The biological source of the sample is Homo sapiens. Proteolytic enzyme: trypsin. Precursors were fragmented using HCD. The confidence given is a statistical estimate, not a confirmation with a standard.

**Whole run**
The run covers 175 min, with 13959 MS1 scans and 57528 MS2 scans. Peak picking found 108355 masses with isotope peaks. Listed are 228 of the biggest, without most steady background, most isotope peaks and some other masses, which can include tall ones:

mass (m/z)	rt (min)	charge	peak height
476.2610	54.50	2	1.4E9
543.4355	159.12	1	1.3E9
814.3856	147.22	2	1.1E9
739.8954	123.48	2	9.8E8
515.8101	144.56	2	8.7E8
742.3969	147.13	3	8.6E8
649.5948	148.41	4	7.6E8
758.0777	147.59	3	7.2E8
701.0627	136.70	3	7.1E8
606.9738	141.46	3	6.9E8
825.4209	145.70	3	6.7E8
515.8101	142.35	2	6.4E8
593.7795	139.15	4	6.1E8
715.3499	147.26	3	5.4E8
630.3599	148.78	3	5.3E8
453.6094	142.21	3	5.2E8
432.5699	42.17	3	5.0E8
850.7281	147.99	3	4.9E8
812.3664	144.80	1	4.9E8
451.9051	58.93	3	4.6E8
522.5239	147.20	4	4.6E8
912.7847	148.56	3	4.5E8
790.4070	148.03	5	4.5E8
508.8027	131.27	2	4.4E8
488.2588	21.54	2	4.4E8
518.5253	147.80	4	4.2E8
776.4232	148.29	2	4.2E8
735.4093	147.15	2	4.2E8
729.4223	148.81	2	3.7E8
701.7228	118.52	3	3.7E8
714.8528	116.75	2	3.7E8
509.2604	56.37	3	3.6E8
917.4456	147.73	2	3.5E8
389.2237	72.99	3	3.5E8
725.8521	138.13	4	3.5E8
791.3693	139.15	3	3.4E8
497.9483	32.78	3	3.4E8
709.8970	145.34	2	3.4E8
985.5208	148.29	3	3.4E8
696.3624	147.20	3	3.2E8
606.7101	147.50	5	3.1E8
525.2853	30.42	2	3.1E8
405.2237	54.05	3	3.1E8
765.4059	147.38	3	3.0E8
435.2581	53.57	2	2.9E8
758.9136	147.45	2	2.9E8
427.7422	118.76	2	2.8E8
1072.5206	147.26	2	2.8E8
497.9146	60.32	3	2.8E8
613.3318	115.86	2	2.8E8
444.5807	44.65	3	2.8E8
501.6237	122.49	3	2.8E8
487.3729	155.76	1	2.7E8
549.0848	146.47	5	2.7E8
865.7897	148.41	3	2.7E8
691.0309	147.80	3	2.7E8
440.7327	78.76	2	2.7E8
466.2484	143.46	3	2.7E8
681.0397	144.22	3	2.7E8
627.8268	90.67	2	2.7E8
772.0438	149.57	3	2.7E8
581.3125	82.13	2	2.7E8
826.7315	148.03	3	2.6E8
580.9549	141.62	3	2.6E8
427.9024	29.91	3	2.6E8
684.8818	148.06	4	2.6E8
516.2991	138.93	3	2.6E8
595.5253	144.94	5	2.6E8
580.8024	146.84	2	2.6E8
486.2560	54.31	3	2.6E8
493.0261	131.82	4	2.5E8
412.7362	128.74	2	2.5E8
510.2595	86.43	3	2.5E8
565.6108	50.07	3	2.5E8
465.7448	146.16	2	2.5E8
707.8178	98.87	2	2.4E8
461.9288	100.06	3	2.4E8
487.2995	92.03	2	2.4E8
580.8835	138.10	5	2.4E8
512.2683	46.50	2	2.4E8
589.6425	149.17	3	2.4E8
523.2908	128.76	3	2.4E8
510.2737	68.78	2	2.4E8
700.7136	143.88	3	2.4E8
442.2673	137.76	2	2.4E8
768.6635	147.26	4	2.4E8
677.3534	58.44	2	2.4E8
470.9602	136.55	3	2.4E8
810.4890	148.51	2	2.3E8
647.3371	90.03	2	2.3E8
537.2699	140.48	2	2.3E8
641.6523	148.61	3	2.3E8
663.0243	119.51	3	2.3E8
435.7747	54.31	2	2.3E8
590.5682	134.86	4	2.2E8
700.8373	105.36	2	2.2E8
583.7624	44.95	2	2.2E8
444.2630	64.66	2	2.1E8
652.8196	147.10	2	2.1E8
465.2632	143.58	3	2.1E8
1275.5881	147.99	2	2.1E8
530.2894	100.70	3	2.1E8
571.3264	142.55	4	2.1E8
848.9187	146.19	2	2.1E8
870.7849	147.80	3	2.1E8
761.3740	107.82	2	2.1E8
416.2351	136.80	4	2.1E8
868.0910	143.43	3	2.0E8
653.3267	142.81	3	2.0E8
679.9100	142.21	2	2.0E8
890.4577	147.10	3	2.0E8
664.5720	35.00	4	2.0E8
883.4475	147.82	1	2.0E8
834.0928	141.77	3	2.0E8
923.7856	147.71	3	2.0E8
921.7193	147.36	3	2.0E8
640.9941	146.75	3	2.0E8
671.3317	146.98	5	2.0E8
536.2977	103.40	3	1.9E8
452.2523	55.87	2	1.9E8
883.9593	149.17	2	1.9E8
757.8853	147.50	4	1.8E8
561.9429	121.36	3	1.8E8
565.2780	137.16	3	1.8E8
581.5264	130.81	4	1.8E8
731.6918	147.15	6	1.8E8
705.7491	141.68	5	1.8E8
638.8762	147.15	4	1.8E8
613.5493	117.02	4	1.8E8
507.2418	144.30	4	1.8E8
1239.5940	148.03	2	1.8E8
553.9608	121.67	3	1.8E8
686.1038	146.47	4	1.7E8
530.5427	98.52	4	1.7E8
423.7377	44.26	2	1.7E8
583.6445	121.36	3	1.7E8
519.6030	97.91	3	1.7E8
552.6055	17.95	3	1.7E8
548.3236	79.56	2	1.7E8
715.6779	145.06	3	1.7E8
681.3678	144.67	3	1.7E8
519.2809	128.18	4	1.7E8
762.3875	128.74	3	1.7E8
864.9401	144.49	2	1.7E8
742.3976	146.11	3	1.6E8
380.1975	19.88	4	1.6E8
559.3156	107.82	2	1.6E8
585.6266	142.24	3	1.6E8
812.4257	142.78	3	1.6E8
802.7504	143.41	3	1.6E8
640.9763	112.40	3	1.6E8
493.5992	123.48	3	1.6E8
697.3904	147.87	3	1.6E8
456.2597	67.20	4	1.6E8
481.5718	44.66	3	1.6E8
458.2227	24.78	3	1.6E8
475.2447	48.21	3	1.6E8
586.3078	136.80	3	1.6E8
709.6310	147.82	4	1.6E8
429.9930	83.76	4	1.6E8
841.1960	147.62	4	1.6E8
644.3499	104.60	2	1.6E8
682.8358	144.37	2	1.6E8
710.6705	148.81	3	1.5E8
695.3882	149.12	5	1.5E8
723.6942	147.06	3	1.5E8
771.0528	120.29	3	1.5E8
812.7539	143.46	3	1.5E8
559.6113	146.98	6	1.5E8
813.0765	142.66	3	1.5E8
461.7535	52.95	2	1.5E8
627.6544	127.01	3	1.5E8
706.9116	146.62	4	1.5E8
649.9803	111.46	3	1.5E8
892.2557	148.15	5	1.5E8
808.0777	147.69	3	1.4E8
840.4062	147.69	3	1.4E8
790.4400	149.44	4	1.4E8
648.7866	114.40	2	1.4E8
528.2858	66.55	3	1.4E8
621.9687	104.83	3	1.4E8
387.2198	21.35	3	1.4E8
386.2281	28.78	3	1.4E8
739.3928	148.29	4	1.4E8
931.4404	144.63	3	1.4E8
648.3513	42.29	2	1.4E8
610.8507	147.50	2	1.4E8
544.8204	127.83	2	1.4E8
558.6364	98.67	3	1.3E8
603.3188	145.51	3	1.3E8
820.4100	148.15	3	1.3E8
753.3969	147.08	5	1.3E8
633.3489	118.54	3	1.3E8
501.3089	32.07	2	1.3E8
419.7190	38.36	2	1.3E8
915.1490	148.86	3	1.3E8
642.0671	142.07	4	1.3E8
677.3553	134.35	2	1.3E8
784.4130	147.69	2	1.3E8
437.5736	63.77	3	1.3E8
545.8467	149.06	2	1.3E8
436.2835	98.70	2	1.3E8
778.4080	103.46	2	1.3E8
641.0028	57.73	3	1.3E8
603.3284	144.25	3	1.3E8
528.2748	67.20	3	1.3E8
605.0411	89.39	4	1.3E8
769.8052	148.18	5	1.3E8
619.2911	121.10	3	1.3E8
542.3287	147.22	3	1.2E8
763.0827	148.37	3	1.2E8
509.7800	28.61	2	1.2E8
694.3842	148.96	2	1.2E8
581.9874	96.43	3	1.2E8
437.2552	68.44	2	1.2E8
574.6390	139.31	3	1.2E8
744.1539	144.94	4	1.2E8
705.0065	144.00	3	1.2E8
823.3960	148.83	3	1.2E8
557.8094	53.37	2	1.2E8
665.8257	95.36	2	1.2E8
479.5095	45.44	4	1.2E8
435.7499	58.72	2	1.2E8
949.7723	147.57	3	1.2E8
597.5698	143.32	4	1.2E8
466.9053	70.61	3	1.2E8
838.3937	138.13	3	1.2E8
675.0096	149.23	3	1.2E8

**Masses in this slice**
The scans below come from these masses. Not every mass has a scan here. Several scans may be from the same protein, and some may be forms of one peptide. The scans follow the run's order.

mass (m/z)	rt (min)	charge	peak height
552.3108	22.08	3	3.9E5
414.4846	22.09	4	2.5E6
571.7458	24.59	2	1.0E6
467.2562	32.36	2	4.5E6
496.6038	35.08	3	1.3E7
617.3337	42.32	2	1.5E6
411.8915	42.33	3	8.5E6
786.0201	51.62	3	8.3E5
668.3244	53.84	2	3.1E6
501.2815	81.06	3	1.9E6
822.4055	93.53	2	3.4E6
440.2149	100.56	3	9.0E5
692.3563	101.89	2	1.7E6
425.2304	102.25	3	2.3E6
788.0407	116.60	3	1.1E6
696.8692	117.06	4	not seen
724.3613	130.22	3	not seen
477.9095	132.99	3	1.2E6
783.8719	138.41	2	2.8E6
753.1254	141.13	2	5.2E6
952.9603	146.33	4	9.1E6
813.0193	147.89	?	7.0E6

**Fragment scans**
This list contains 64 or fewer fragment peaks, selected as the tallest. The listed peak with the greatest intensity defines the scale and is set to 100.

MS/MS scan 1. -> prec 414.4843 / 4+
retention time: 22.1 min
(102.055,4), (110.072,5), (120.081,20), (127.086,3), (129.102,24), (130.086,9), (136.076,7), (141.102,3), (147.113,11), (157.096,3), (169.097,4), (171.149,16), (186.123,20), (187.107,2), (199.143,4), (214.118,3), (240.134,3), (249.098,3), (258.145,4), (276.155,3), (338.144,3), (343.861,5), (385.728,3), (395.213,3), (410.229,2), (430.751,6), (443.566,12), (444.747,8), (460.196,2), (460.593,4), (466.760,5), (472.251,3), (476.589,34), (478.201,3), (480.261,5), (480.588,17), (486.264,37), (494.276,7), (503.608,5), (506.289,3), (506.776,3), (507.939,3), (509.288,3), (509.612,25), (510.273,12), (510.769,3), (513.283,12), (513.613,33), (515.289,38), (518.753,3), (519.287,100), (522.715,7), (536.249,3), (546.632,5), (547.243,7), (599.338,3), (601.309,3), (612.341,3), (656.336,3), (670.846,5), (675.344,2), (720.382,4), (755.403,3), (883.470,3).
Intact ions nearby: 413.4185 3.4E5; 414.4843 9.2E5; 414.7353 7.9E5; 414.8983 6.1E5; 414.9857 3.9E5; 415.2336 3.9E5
Identified fragments: 147.113 (y1 +K) | 276.155 (y2 +E) | 675.344 (y5 +NER) | 601.309 (y9^2) | 486.264 (y11^3 +VR) | 519.287 (y12^3 +V) | 199.143 (b2 +VV) | 385.728 (b6^2) | 612.341 (b10^2) | 460.593 (b11^3 +R) | 503.608 (b12^3 +E) | 129.102 (y1-H2O) | 130.086 (y1-NH3) | 258.145 (y2-H2O) | 670.846 (y10-NH3^2) | 720.382 (y11-NH3^2) | 171.149 (a2) | 410.229 (precursor-NH3^4) | 102.055 (immonium E)
Match: VVVRC(+57.02)RPLNEREK, 99%
Source protein: Kinesin-like protein KIF3A (KIF3A, Q9Y496)

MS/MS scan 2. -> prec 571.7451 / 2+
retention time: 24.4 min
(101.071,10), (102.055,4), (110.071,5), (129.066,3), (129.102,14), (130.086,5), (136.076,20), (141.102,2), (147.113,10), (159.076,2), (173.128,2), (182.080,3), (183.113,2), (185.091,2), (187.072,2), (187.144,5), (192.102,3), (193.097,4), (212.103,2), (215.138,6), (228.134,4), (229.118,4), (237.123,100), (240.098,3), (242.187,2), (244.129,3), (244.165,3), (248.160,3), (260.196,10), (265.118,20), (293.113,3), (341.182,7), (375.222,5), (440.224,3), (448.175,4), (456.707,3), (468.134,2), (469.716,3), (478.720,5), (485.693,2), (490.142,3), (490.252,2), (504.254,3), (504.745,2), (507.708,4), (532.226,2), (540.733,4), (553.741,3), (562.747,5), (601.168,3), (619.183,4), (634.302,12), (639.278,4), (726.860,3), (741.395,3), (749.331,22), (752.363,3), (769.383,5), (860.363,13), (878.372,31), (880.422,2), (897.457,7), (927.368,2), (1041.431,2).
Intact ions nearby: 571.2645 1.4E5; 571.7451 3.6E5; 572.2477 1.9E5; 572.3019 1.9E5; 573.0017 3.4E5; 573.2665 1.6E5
Identified fragments: 147.113 (y1 +K) | 260.196 (y2 +L) | 375.222 (y3 +D) | 490.252 (y4 +D) | 634.302 (y6 +GS) | 749.331 (y7 +D) | 878.372 (y8 +E) | 1041.431 (y9 +Y) | 265.118 (b2 +TY) | 129.102 (y1-H2O) | 130.086 (y1-NH3) | 242.187 (y2-H2O) | 860.363 (y8-H2O) | 237.123 (a2) | 229.118 (int. DL) | 293.113 (int. YE) | 102.055 (immonium E) | 136.076 (immonium Y)
Match: TYEDGSDDLK, 99%
Source protein: Drebrin (DBN1, Q16643)

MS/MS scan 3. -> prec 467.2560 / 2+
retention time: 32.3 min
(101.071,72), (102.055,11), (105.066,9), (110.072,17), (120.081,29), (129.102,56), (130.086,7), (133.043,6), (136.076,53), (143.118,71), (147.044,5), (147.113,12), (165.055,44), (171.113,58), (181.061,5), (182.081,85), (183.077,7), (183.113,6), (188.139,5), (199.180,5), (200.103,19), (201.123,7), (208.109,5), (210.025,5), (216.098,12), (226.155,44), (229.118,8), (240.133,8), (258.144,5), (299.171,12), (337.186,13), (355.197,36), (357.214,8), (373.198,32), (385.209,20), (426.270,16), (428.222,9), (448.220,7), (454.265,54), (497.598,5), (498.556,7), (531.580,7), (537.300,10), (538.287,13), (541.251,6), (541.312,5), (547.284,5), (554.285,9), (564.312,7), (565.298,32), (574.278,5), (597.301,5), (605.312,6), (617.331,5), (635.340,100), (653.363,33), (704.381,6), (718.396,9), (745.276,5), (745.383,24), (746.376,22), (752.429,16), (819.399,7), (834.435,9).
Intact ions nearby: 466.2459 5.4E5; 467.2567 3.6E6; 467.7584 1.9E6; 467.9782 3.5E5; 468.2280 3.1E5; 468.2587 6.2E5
Identified fragments: 182.081 (y1 +Y) | 538.287 (y4 +KEV) | 635.340 (y5 +P) | 834.435 (y7 +AQ) | 171.113 (b2 +VA) | 299.171 (b3 +Q) | 653.363 (b6 +PKE) | 752.429 (b7 +V) | 617.331 (y5-H2O) | 745.383 (y6-H2O) | 746.376 (y6-NH3) | 373.198 (y6-H2O^2) | 143.118 (a2) | 200.103 (int. AQ) | 201.123 (int. EV-CO) | 226.155 (int. PK) | 229.118 (int. EV) | 240.133 (int. KE-H2O) | 258.144 (int. KE) | 337.186 (int. PKE-H2O) | 355.197 (int. PKE) | 357.214 (int. KEV) | 454.265 (int. PKEV) | 101.071 (immonium Q) | 102.055 (immonium E) | 136.076 (immonium Y)
Match: VAQPKEVY, 99%
Source protein: Heterogeneous nuclear ribonucleoprotein D-like (HNRNPDL, O14979) (or a close relative)

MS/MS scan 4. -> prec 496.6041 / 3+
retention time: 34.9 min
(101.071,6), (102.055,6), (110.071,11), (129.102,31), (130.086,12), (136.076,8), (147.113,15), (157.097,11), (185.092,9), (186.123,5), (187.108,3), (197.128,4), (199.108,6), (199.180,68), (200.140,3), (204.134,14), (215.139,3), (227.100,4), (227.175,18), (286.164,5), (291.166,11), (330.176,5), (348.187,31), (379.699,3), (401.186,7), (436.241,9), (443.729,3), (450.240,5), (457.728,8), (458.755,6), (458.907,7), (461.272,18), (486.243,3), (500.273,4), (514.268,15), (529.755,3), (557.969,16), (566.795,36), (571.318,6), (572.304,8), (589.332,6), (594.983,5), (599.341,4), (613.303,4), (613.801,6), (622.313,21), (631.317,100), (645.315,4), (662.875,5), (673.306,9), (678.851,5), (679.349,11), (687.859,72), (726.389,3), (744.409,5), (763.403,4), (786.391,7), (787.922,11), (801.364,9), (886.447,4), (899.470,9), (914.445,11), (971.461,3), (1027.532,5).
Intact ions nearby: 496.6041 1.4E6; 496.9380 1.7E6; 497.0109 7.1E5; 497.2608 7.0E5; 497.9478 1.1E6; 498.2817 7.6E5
Identified fragments: 147.113 (y1 +K) | 204.134 (y2 +G) | 291.166 (y3 +S) | 348.187 (y4 +G) | 461.272 (y5 +I) | 589.332 (y6 +Q) | 726.389 (y7 +H) | 566.795 (y10^2 +SRY) | 631.317 (y11^2 +E) | 687.859 (y12^2 +L) | 458.907 (y12^3) | 227.175 (b2 +LL) | 899.470 (b7) | 450.240 (b7^2) | 1027.532 (b8 +Q) | 514.268 (b8^2) | 129.102 (y1-H2O) | 130.086 (y1-NH3) | 186.123 (y2-H2O) | 187.108 (y2-NH3) | 330.176 (y4-H2O) | 571.318 (y6-H2O) | 572.304 (y6-NH3) | 286.164 (y6-H2O^2) | 622.313 (y11-H2O^2) | 678.851 (y12-H2O^2) | 679.349 (y12-NH3^2) | 744.409 (b6-H2O) | 199.180 (a2) | 101.071 (immonium Q) | 102.055 (immonium E) | 110.071 (immonium H) | 136.076 (immonium Y)
Match: LLESRYHQIGSGK, 99%
Source protein: Heterogeneous nuclear ribonucleoprotein D-like (HNRNPDL, O14979)

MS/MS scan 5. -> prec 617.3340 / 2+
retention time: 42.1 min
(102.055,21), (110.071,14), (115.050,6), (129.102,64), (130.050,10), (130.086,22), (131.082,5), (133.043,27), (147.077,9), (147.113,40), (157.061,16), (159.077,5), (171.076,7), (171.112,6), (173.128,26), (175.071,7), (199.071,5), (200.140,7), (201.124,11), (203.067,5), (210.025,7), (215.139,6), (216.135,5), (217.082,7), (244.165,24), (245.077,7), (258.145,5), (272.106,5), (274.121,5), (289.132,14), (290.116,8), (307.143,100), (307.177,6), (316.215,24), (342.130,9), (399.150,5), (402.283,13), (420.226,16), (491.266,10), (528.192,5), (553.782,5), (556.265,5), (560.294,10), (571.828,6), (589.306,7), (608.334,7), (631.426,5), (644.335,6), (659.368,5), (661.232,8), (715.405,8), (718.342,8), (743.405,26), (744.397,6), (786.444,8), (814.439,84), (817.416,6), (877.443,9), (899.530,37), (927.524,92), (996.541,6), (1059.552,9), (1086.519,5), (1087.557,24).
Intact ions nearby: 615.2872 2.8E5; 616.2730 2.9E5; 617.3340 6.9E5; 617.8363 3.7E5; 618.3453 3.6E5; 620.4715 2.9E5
Identified fragments: 147.113 (y1 +K) | 307.143 (y2 +C(+57.02)) | 420.226 (y3 +I) | 491.266 (y4 +A) | 201.124 (b2 +SL) | 644.335 (b6) | 743.405 (b7 +V) | 814.439 (b8 +A) | 927.524 (b9 +I) | 1087.557 (b10 +C(+57.02)) | 129.102 (y1-H2O) | 130.086 (y1-NH3) | 289.132 (y2-H2O) | 290.116 (y2-NH3) | 173.128 (a2) | 715.405 (a7) | 786.444 (a8) | 899.530 (a9) | 608.334 (precursor-H2O^2) | 171.112 (int. AV) | 274.121 (int. IC(+57.02)) | 102.055 (immonium E) | 133.043 (immonium C(cam))
Match: SLSREAVAIC(+57.02)K, 99%
Source protein: Protein kinase C gamma type (PRKCG, P05129)

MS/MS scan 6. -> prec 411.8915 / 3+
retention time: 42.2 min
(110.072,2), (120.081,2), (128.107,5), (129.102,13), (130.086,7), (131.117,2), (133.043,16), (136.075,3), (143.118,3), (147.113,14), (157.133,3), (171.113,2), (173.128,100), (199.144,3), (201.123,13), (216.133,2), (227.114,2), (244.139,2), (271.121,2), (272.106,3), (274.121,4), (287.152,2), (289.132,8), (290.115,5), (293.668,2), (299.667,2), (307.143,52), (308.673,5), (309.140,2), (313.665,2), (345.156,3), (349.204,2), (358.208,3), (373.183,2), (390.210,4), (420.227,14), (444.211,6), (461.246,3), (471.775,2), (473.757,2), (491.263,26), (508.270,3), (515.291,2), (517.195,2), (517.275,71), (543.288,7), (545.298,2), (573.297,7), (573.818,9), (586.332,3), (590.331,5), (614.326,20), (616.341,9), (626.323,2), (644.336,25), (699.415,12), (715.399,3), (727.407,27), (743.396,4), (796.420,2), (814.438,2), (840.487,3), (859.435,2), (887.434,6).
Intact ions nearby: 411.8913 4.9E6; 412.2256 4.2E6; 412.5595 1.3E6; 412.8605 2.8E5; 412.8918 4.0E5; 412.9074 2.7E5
The same neutral mass as scan 5, in a different charge state and at about the same time. Recurring here: that scan's b2, b6, b7, b8, y1, y2, y3 and y4.
Identified fragments: 147.113 (y1 +K) | 307.143 (y2 +C(+57.02)) | 420.227 (y3 +I) | 491.263 (y4 +A) | 590.331 (y5 +V) | 473.757 (y8^2 +REA) | 517.275 (y9^2 +S) | 573.818 (y10^2 +L) | 201.123 (b2 +SL) | 573.297 (b5 +SRE) | 287.152 (b5^2) | 644.336 (b6 +A) | 743.396 (b7 +V) | 814.438 (b8 +A) | 129.102 (y1-H2O) | 130.086 (y1-NH3) | 289.132 (y2-H2O) | 290.115 (y2-NH3) | 508.270 (y9-H2O^2) | 626.323 (b6-H2O) | 313.665 (b6-H2O^2) | 173.128 (a2) | 545.298 (a5) | 616.341 (a6) | 143.118 (int. AV-CO) | 171.113 (int. AV) | 244.139 (int. SR) | 274.121 (int. IC(+57.02)) | 345.156 (int. AIC(+57.02)) | 373.183 (int. SRE) | 133.043 (immonium C(cam))
Match: SLSREAVAIC(+57.02)K, 99%
Source protein: Protein kinase C gamma type (PRKCG, P05129)

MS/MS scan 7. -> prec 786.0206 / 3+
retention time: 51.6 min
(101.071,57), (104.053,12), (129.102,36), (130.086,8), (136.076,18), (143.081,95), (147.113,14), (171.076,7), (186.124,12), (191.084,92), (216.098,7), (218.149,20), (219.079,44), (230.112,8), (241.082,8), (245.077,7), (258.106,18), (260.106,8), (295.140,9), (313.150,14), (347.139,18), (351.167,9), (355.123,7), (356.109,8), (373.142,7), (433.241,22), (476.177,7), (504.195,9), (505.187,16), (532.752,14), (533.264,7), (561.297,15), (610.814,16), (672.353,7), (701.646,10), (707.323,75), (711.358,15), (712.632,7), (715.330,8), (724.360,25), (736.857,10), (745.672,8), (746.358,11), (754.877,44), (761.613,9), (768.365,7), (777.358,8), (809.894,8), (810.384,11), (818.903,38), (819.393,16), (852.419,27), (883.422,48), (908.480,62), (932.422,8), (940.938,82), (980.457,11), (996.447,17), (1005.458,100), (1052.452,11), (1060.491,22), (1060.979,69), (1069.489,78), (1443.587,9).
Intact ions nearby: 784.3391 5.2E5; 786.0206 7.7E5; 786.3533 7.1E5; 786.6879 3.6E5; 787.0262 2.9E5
Identified fragments: 147.113 (y1 +K) | 218.149 (y2 +A) | 433.241 (y4 +SQ) | 561.297 (y5 +Q) | 724.360 (y6 +Y) | 852.419 (y7 +Q) | 711.358 (y12^2) | 754.877 (y13^2 +S) | 818.903 (y14^2 +Q) | 883.422 (y15^2 +E) | 940.938 (y16^2 +D) | 1005.458 (y17^2 +E) | 1069.489 (y18^2 +Q) | 219.079 (b2 +SM) | 347.139 (b3 +Q) | 476.177 (b4 +E) | 129.102 (y1-H2O) | 130.086 (y1-NH3) | 746.358 (y13-NH3^2) | 809.894 (y14-H2O^2) | 810.384 (y14-NH3^2) | 932.422 (y16-NH3^2) | 996.447 (y17-H2O^2) | 1060.491 (y18-H2O^2) | 1060.979 (y18-NH3^2) | 191.084 (a2) | 216.098 (int. QS) | 230.112 (int. QE-CO) | 245.077 (int. ED) | 258.106 (int. QE) | 260.106 (int. MQ) | 101.071 (immonium Q) | 104.053 (immonium M) | 136.076 (immonium Y)
Match: SMQEDEQSGRDLQQYQSQAK, 99%
Source protein: Vesicle-trafficking protein SEC22b (SEC22B, O75396)

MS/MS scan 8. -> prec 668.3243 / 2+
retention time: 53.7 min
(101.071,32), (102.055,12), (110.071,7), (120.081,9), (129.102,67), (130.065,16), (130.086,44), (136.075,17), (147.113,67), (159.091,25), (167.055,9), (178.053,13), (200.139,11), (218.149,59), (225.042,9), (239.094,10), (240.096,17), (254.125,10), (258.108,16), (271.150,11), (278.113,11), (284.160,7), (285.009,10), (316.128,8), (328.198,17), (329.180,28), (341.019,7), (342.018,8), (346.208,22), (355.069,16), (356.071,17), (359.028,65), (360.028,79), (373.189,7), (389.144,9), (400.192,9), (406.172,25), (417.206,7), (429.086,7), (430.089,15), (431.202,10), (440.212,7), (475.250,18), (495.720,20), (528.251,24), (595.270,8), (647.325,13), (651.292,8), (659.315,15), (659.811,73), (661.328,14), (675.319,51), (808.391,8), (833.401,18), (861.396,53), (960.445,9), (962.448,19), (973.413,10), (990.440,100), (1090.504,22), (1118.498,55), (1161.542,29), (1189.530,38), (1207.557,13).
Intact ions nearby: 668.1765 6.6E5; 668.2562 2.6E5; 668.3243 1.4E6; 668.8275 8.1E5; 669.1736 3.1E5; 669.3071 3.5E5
Identified fragments: 147.113 (y1 +K) | 218.149 (y2 +A) | 346.208 (y3 +Q) | 475.250 (y4 +E) | 661.328 (y5 +W) | 808.391 (y6 +F) | 271.150 (b2 +NR) | 400.192 (b3 +E) | 528.251 (b4 +Q) | 675.319 (b5 +F) | 861.396 (b6 +W) | 431.202 (b6^2) | 990.440 (b7 +E) | 495.720 (b7^2) | 1118.498 (b8 +Q) | 1189.530 (b9 +A) | 595.270 (b9^2) | 129.102 (y1-H2O) | 130.086 (y1-NH3) | 200.139 (y2-H2O) | 328.198 (y3-H2O) | 329.180 (y3-NH3) | 254.125 (b2-NH3) | 973.413 (b7-NH3) | 647.325 (a5) | 833.401 (a6) | 962.448 (a7) | 1090.504 (a8) | 1161.542 (a9) | 659.315 (precursor-H2O^2) | 659.811 (precursor-NH3^2) | 240.096 (int. EQ-H2O) | 258.108 (int. EQ) | 316.128 (int. WE) | 101.071 (immonium Q) | 102.055 (immonium E) | 120.081 (immonium F) | 159.091 (immonium W)
Match: NREQFWEQAK, 99%
Source protein: Drebrin (DBN1, Q16643)

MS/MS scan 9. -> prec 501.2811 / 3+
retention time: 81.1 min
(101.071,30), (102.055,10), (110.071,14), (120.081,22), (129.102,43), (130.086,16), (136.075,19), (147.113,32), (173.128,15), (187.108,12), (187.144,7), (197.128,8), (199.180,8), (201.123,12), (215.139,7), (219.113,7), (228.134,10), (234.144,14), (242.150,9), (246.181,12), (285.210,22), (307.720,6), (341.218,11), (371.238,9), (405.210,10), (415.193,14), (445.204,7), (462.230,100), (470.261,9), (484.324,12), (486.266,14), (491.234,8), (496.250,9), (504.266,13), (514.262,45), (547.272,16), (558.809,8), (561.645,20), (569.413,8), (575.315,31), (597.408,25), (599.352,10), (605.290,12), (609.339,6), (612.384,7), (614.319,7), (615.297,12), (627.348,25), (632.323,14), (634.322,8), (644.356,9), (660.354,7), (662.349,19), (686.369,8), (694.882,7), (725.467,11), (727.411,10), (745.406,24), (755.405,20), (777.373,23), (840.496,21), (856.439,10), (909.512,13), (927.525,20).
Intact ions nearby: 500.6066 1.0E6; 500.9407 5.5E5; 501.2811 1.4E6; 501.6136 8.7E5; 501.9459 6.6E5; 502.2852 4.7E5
Identified fragments: 147.113 (y1 +K) | 234.144 (y2 +S) | 405.210 (y4 +GN) | 462.230 (y5 +G) | 575.315 (y6 +L) | 662.349 (y7 +S) | 777.373 (y8 +D) | 644.356 (y12^2) | 694.882 (y13^2 +T) | 215.139 (b2 +LT) | 371.238 (b3 +R) | 484.324 (b4 +L) | 597.408 (b5 +L) | 725.467 (b6 +Q) | 840.496 (b7 +D) | 927.525 (b8 +S) | 129.102 (y1-H2O) | 130.086 (y1-NH3) | 445.204 (y5-NH3) | 686.369 (y13-NH3^2) | 197.128 (b2-H2O) | 909.512 (b8-H2O) | 187.144 (a2) | 569.413 (a5) | 173.128 (int. SL-CO) | 201.123 (int. SL) | 228.134 (int. LGG) | 242.150 (int. LQ) | 470.261 (int. LLQD) | 101.071 (immonium Q)
Match: LTRLLQDSLGGNSK, 99%
Source protein: Kinesin-like protein KIF3A (KIF3A, Q9Y496)
Likely also present: EREVLQLQEEVK/3 at m/z 500.61, with 246.181 (y2) | 415.193 (b3) | 504.266 (y4) | 514.262 (b4) | 627.348 (b5) | 632.323 (y5) | 745.406 (y6) | 755.405 (b6)

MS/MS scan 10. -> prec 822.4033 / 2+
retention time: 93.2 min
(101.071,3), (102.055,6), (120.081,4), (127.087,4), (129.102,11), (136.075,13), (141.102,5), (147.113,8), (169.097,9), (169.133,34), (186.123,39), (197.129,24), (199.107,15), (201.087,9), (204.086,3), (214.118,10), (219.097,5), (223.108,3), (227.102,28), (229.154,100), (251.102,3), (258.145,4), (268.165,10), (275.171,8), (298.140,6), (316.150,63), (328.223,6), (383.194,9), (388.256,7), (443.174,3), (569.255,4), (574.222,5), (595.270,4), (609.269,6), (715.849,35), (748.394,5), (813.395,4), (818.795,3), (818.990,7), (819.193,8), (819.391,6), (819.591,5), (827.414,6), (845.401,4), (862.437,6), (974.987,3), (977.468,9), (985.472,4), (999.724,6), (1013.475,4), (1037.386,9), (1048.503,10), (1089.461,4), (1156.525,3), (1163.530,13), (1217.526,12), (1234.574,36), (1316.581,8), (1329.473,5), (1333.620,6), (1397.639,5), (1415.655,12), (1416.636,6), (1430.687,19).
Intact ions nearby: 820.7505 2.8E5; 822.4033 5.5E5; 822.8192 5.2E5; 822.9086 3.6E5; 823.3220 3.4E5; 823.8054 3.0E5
Identified fragments: 147.113 (y1 +K) | 275.171 (y2 +Q) | 388.256 (y3 +L) | 748.394 (y6 +C(+57.02)SL) | 862.437 (y7 +N) | 977.468 (y8 +D) | 1048.503 (y9 +A) | 1163.530 (y10 +D) | 1234.574 (y11 +A) | 1333.620 (y12 +V) | 1430.687 (y13 +P) | 715.849 (y13^2) | 214.118 (b2 +NV) | 129.102 (y1-H2O) | 258.145 (y2-NH3) | 1217.526 (y11-NH3) | 609.269 (y11-NH3^2) | 186.123 (a2) | 813.395 (precursor-H2O^2) | 268.165 (int. PVA) | 383.194 (int. PVAD) | 569.255 (int. PVADAD) | 101.071 (immonium Q)
Match: NVPVADADNC(+57.02)SLLQK, 99%
Source protein: Protein kinase C gamma type (PRKCG, P05129)

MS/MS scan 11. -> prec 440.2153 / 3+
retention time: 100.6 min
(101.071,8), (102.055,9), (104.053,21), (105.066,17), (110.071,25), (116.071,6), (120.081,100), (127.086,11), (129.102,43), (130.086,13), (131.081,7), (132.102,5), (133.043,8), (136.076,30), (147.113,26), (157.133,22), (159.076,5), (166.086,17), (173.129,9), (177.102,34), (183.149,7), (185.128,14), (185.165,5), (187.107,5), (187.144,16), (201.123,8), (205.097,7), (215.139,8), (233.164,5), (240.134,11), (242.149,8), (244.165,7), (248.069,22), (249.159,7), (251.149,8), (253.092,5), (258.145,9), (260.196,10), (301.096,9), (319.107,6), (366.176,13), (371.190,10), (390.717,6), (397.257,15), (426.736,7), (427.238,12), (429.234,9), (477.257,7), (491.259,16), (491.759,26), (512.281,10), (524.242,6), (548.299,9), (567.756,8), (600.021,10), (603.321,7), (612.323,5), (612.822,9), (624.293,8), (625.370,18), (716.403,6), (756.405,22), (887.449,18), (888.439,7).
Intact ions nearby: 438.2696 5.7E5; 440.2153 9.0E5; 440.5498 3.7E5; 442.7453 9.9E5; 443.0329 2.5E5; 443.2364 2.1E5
Identified fragments: 147.113 (y1 +K) | 260.196 (y2 +L) | 397.257 (y3 +H) | 512.281 (y4 +D) | 625.370 (y5 +L) | 756.405 (y6 +M) | 887.449 (y7 +M) | 524.242 (y8^2 +C(+57.02)) | 567.756 (y9^2 +S) | 185.128 (b2 +LA) | 129.102 (y1-H2O) | 130.086 (y1-NH3) | 157.133 (a2) | 244.165 (a3) | 301.096 (int. ASC(+57.02)-H2O) | 319.107 (int. ASC(+57.02)) | 366.176 (int. LDH) | 104.053 (immonium M) | 110.071 (immonium H) | 133.043 (immonium C(cam))
Match: LASC(+57.02)MMLDHLK, 99%
Source protein: Isocitrate dehydrogenase [NAD] subunit gamma, mitochondrial (IDH3G, P51553)

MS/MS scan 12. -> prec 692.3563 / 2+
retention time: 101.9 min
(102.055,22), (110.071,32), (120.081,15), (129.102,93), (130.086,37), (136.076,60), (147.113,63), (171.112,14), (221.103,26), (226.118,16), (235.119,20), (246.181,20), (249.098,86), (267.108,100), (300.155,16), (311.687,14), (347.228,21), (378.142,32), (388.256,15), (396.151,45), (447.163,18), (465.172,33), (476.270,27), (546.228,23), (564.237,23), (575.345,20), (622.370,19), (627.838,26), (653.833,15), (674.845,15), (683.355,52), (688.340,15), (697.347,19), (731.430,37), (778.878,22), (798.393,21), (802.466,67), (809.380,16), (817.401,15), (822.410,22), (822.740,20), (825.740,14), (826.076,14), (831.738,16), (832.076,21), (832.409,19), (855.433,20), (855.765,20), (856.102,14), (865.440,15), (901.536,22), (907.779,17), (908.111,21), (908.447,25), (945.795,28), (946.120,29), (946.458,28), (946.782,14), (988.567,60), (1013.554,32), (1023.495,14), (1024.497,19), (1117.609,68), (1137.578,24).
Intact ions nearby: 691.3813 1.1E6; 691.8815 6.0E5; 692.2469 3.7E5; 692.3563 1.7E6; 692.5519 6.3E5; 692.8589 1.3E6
Identified fragments: 147.113 (y1 +K) | 347.228 (y3 +SL) | 476.270 (y4 +E) | 575.345 (y5 +V) | 731.430 (y7 +GV) | 802.466 (y8 +A) | 901.536 (y9 +V) | 988.567 (y10 +S) | 1117.609 (y11 +E) | 627.838 (y12^2 +H) | 267.108 (b2 +EH) | 396.151 (b3 +E) | 809.380 (b8) | 908.447 (b9 +V) | 129.102 (y1-H2O) | 130.086 (y1-NH3) | 249.098 (b2-H2O) | 378.142 (b3-H2O) | 465.172 (b4-H2O) | 564.237 (b5-H2O) | 102.055 (a1) | 683.355 (precursor-H2O^2) | 171.112 (int. VA) | 110.071 (immonium H)
Match: EHESVAGVVESLK, 99%
Source protein: Isocitrate dehydrogenase [NAD] subunit gamma, mitochondrial (IDH3G, P51553)

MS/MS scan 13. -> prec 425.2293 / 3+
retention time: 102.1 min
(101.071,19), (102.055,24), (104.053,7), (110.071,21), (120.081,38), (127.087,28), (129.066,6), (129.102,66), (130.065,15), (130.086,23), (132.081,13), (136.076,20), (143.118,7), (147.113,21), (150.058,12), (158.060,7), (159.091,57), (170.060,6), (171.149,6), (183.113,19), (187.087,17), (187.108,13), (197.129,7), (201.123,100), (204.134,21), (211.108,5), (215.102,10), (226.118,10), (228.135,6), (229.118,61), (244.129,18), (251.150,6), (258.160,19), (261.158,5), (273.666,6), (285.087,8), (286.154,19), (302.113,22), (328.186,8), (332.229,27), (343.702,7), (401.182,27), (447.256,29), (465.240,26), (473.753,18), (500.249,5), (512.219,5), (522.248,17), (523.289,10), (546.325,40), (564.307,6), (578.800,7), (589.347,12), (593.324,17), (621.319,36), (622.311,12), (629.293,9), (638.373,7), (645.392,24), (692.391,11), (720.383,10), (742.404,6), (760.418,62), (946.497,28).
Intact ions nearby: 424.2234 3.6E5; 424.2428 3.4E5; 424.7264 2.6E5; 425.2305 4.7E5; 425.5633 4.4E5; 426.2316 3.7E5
Identified fragments: 147.113 (y1 +K) | 204.134 (y2 +G) | 332.229 (y3 +K) | 447.256 (y4 +D) | 546.325 (y5 +V) | 273.666 (y5^2) | 645.392 (y6 +V) | 760.418 (y7 +D) | 946.497 (y8 +W) | 473.753 (y8^2) | 523.289 (y9^2 +V) | 229.118 (b2 +VE) | 328.186 (b3 +V) | 629.293 (b5 +WD) | 129.102 (y1-H2O) | 130.086 (y1-NH3) | 187.108 (y2-NH3) | 742.404 (y7-H2O) | 465.240 (y8-NH3^2) | 578.800 (y10-H2O^2) | 211.108 (b2-H2O) | 201.123 (a2) | 215.102 (int. DV) | 244.129 (int. DK) | 258.160 (int. VW-CO) | 286.154 (int. VW) | 302.113 (int. WD) | 401.182 (int. VWD) | 500.249 (int. VWDV) | 102.055 (immonium E) | 159.091 (immonium W)
Match: VEVWDVVDKGK, 99%
Source protein: Rab-like protein 6 (RABL6, Q3YEC7)

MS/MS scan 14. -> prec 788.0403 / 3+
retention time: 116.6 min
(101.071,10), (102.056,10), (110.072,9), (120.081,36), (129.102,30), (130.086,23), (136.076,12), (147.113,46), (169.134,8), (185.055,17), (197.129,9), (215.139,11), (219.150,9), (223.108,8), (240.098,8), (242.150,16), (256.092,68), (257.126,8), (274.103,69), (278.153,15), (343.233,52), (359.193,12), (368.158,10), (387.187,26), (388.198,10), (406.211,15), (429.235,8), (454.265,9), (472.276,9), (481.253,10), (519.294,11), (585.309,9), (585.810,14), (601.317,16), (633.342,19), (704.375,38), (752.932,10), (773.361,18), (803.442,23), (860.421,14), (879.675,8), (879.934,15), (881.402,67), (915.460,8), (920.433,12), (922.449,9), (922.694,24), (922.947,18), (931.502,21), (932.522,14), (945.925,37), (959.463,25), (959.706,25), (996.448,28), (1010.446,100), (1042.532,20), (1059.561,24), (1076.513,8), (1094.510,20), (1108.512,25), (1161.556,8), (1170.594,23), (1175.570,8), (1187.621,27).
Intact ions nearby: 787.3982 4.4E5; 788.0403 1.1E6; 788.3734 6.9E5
Identified fragments: 147.113 (y1 +K) | 343.233 (y3 +PV) | 472.276 (y4 +E) | 601.317 (y5 +E) | 773.361 (b12^2) | 881.402 (b14^2 +TD) | 945.925 (b15^2 +E) | 1010.446 (b16^2 +E) | 1108.512 (b18^2 +PV) | 129.102 (y1-H2O) | 130.086 (y1-NH3) | 454.265 (y4-H2O) | 102.056 (immonium E) | 120.081 (immonium F) | 136.076 (immonium Y)
Match: TNERRGFC(+57.02)FITYTDEEPVK, 90%
Source protein: Heterogeneous nuclear ribonucleoprotein D-like (HNRNPDL, O14979)

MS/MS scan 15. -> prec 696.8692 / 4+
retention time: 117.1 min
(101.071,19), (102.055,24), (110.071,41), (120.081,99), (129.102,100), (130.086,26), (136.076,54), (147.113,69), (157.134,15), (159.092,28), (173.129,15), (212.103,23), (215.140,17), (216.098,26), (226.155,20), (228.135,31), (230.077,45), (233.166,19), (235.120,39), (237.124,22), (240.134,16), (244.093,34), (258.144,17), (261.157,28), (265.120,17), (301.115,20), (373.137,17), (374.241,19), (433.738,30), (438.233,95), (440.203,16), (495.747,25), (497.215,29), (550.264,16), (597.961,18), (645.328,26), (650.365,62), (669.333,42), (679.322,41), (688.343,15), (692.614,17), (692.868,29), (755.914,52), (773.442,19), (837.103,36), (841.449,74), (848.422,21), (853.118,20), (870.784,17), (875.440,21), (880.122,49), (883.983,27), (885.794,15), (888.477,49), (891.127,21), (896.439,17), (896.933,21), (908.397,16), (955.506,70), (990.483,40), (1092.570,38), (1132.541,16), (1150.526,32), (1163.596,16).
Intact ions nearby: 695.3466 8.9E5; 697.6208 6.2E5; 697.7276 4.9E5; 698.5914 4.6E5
Identified fragments: none
Match: not identified

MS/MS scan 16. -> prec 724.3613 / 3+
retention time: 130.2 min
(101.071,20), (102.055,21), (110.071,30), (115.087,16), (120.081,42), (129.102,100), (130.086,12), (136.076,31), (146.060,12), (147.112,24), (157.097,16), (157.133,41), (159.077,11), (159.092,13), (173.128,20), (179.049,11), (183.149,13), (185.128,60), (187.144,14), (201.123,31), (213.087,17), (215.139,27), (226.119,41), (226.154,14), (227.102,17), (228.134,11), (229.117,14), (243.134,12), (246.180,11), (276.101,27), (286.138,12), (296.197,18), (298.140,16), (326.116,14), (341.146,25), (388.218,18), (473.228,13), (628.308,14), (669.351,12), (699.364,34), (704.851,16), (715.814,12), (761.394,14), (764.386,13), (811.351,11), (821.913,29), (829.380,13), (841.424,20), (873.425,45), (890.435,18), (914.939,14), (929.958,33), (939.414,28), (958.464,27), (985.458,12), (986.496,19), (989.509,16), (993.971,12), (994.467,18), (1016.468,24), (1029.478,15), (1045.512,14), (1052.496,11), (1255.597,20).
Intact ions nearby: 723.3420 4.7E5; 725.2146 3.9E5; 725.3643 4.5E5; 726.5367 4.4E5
Identified fragments: 246.180 (y2 +KV) | 764.386 (y6) | 958.464 (y8 +GH) | 1045.512 (y9 +S) | 821.913 (y15^2) | 914.939 (y17^2 +GE) | 993.971 (y19^2 +AS) | 1029.478 (y20^2 +A) | 185.128 (b2 +LA) | 985.458 (y19-NH3^2) | 890.435 (b18-H2O^2) | 157.133 (a2) | 228.134 (int. GGL) | 101.071 (immonium Q) | 102.055 (immonium E) | 110.071 (immonium H) | 120.081 (immonium F) | 994.467 (y19^2+i)
Match: LAASGEGGLQELSGHFENQKV, 90%
Source protein: Drebrin (DBN1, Q16643)

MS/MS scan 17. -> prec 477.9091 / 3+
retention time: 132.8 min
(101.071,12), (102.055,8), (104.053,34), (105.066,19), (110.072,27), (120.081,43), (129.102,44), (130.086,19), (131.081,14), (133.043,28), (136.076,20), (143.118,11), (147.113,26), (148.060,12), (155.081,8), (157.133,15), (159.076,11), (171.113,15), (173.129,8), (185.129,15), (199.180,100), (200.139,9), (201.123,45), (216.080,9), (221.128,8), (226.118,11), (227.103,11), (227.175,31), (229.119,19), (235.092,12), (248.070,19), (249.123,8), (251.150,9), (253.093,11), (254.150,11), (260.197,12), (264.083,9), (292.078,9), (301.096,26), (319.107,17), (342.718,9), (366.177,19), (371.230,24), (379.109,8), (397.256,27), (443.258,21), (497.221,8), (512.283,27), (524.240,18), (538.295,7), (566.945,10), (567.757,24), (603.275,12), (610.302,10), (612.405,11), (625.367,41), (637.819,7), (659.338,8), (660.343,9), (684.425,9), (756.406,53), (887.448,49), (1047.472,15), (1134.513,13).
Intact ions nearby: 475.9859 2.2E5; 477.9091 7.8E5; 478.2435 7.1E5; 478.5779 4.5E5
Relative to scan 11, this peptide measures about 113.08 Da heavier. Shared peaks include that scan's y2, y3, y4, y5, y6, y7, y8^2 and y9^2.
Identified fragments: 147.113 (y1 +K) | 260.197 (y2 +L) | 397.256 (y3 +H) | 512.283 (y4 +D) | 625.367 (y5 +L) | 756.406 (y6 +M) | 887.448 (y7 +M) | 1047.472 (y8 +C(+57.02)) | 524.240 (y8^2) | 1134.513 (y9 +S) | 567.757 (y9^2) | 603.275 (y10^2 +A) | 227.175 (b2 +LL) | 129.102 (y1-H2O) | 130.086 (y1-NH3) | 199.180 (a2) | 131.081 (int. AS-CO) | 157.133 (int. LA-CO) | 159.076 (int. AS) | 185.129 (int. LA) | 201.123 (int. LD-CO) | 229.119 (int. LD) | 248.070 (int. SC(+57.02)) | 251.150 (int. HL) | 253.093 (int. DH) | 264.083 (int. C(+57.02)M-CO) | 292.078 (int. C(+57.02)M) | 301.096 (int. ASC(+57.02)-H2O) | 319.107 (int. ASC(+57.02)) | 366.177 (int. LDH) | 379.109 (int. SC(+57.02)M) | 104.053 (immonium M) | 110.072 (immonium H) | 133.043 (immonium C(cam))
Match: LLASC(+57.02)MMLDHLK, 99%
Source protein: Isocitrate dehydrogenase [NAD] subunit gamma, mitochondrial (IDH3G, P51553)

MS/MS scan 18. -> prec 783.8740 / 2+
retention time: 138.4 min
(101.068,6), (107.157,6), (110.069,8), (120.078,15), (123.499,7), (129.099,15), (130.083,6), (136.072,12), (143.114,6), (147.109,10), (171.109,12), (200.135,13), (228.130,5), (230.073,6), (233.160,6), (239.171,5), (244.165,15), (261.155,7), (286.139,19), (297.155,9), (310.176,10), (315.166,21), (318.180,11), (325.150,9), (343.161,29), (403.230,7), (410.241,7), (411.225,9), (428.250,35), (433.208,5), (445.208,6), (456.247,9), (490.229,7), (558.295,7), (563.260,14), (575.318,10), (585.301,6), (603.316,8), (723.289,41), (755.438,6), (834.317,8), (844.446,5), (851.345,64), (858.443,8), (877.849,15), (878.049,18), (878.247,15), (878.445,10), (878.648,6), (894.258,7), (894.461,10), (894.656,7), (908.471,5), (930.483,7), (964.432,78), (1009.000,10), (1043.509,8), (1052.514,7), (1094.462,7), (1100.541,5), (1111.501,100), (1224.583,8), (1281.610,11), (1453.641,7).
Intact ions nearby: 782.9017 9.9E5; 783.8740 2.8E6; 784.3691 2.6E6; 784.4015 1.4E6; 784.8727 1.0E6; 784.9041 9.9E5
Identified fragments: 403.230 (y3 +REV) | 563.260 (y4 +C(+57.02)) | 723.289 (y5 +C(+57.02)) | 851.345 (y6 +Q) | 964.432 (y7 +L) | 1111.501 (y8 +F) | 1224.583 (y9 +L) | 1281.610 (y10 +G) | 1453.641 (y12 +GD) | 286.139 (b3 +LGD) | 343.161 (b4 +G) | 456.247 (b5 +L) | 603.316 (b6 +F) | 844.446 (b8 +LQ) | 834.317 (y6-NH3) | 325.150 (b4-H2O) | 585.301 (b6-H2O) | 315.166 (a4) | 428.250 (a5) | 575.318 (a6) | 318.180 (int. GLF) | 433.208 (int. DGLF)
Match: LGDGLFLQC(+57.02)C(+57.02)REV, 99%
Source protein: Isocitrate dehydrogenase [NAD] subunit gamma, mitochondrial (IDH3G, P51553)

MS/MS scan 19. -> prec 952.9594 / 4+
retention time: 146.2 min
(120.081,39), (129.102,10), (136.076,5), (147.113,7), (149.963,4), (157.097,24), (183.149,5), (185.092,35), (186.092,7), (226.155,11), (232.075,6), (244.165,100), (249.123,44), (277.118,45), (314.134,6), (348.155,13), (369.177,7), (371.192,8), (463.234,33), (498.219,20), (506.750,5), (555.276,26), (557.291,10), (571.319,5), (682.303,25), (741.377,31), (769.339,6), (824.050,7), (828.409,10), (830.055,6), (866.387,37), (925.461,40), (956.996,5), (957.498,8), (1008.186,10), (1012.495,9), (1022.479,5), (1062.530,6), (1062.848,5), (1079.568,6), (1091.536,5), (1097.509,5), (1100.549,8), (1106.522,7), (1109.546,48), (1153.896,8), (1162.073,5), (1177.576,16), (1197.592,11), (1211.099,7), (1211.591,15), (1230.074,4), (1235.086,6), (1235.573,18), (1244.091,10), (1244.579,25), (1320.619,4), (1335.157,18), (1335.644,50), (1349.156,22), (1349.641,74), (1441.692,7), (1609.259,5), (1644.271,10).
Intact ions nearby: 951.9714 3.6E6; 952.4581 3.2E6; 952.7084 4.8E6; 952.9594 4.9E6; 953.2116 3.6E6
Identified fragments: 147.113 (y1 +K) | 244.165 (y2 +P) | 557.291 (y5 +PTD) | 741.377 (y7 +PS) | 371.192 (y7^2) | 828.409 (y8 +S) | 925.461 (y9 +P) | 463.234 (y9^2) | 1012.495 (y10 +S) | 506.750 (y10^2) | 1109.546 (y11 +P) | 555.276 (y11^2) | 277.118 (b2 +FE) | 348.155 (b3 +A) | 1022.479 (b27^3) | 129.102 (y1-H2O) | 226.155 (y2-H2O) | 1091.536 (y11-H2O) | 249.123 (a2) | 157.097 (int. PS-CO) | 185.092 (int. PS) | 232.075 (int. AC(+57.02)) | 314.134 (int. PTD) | 369.177 (int. PSPS) | 498.219 (int. PSPTD) | 120.081 (immonium F) | 136.076 (immonium Y)
Match: FEAC(+57.02)NYPLELYERVRMGPSSSPIPSPSPSPTDPK as its M+3 isotope, 45%; else FEAC(+57.02)N(+0.98)YPLELYERVRMGPSSSPIPSPSPSPTDPK as its M+2 isotope, 45%
A deamidated peptide is hard to tell from a heavier isotope of the unmodified one.
Source protein: Protein kinase C gamma type (PRKCG, P05129)

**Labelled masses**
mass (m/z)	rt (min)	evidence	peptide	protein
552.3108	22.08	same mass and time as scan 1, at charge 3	VVVRC(+57.02)RPLNEREK	KIF3A
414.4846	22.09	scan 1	VVVRC(+57.02)RPLNEREK	KIF3A
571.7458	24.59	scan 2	TYEDGSDDLK	DBN1
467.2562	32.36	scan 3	VAQPKEVY	HNRNPDL (or a close relative)
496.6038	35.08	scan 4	LLESRYHQIGSGK	HNRNPDL
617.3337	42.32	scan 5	SLSREAVAIC(+57.02)K	PRKCG
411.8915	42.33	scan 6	SLSREAVAIC(+57.02)K	PRKCG
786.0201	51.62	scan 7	SMQEDEQSGRDLQQYQSQAK	SEC22B
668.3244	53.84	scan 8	NREQFWEQAK	DBN1
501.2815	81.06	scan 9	LTRLLQDSLGGNSK	KIF3A
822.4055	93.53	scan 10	NVPVADADNC(+57.02)SLLQK	PRKCG
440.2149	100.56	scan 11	LASC(+57.02)MMLDHLK	IDH3G
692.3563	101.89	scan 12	EHESVAGVVESLK	IDH3G
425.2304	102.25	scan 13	VEVWDVVDKGK	RABL6
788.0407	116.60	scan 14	TNERRGFC(+57.02)FITYTDEEPVK	HNRNPDL
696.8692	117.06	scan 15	unknown	-
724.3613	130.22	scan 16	LAASGEGGLQELSGHFENQKV	DBN1
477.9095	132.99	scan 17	LLASC(+57.02)MMLDHLK	IDH3G
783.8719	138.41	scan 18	LGDGLFLQC(+57.02)C(+57.02)REV	IDH3G
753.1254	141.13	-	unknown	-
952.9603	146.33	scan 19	FEAC(+57.02)NYPLELYERVRMGPSSSPIPSPSPSPTDPK as its M+3 isotope (uncertain)	PRKCG
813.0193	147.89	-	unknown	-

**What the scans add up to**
- Scans 1 and 9: 2 peptides of Kinesin-like protein KIF3A (KIF3A, Q9Y496). These scans cover residues 17-29 and 302-315 of its 699 residues.
- Scans 2, 8 and 16: 3 peptides of Drebrin (DBN1, Q16643). These scans cover residues 33-63 and 176-185 of its 649 residues.
- Scans 3, 4 and 14: 3 peptides of Heterogeneous nuclear ribonucleoprotein D-like (HNRNPDL, O14979). These scans cover residues 270-288, 290-302 and 307-314 of its 420 residues. 1 of the peptides could also come from a close relative.
- Scans 5, 6, 10 and 19: 3 peptides of Protein kinase C gamma type (PRKCG, P05129). These scans cover residues 287-335 and 577-587 of its 697 residues.
- Scans 11, 12, 17 and 18: 4 peptides of Isocitrate dehydrogenase [NAD] subunit gamma, mitochondrial (IDH3G, P51553). These scans cover residues 178-190, 227-239 and 329-340 of its 393 residues.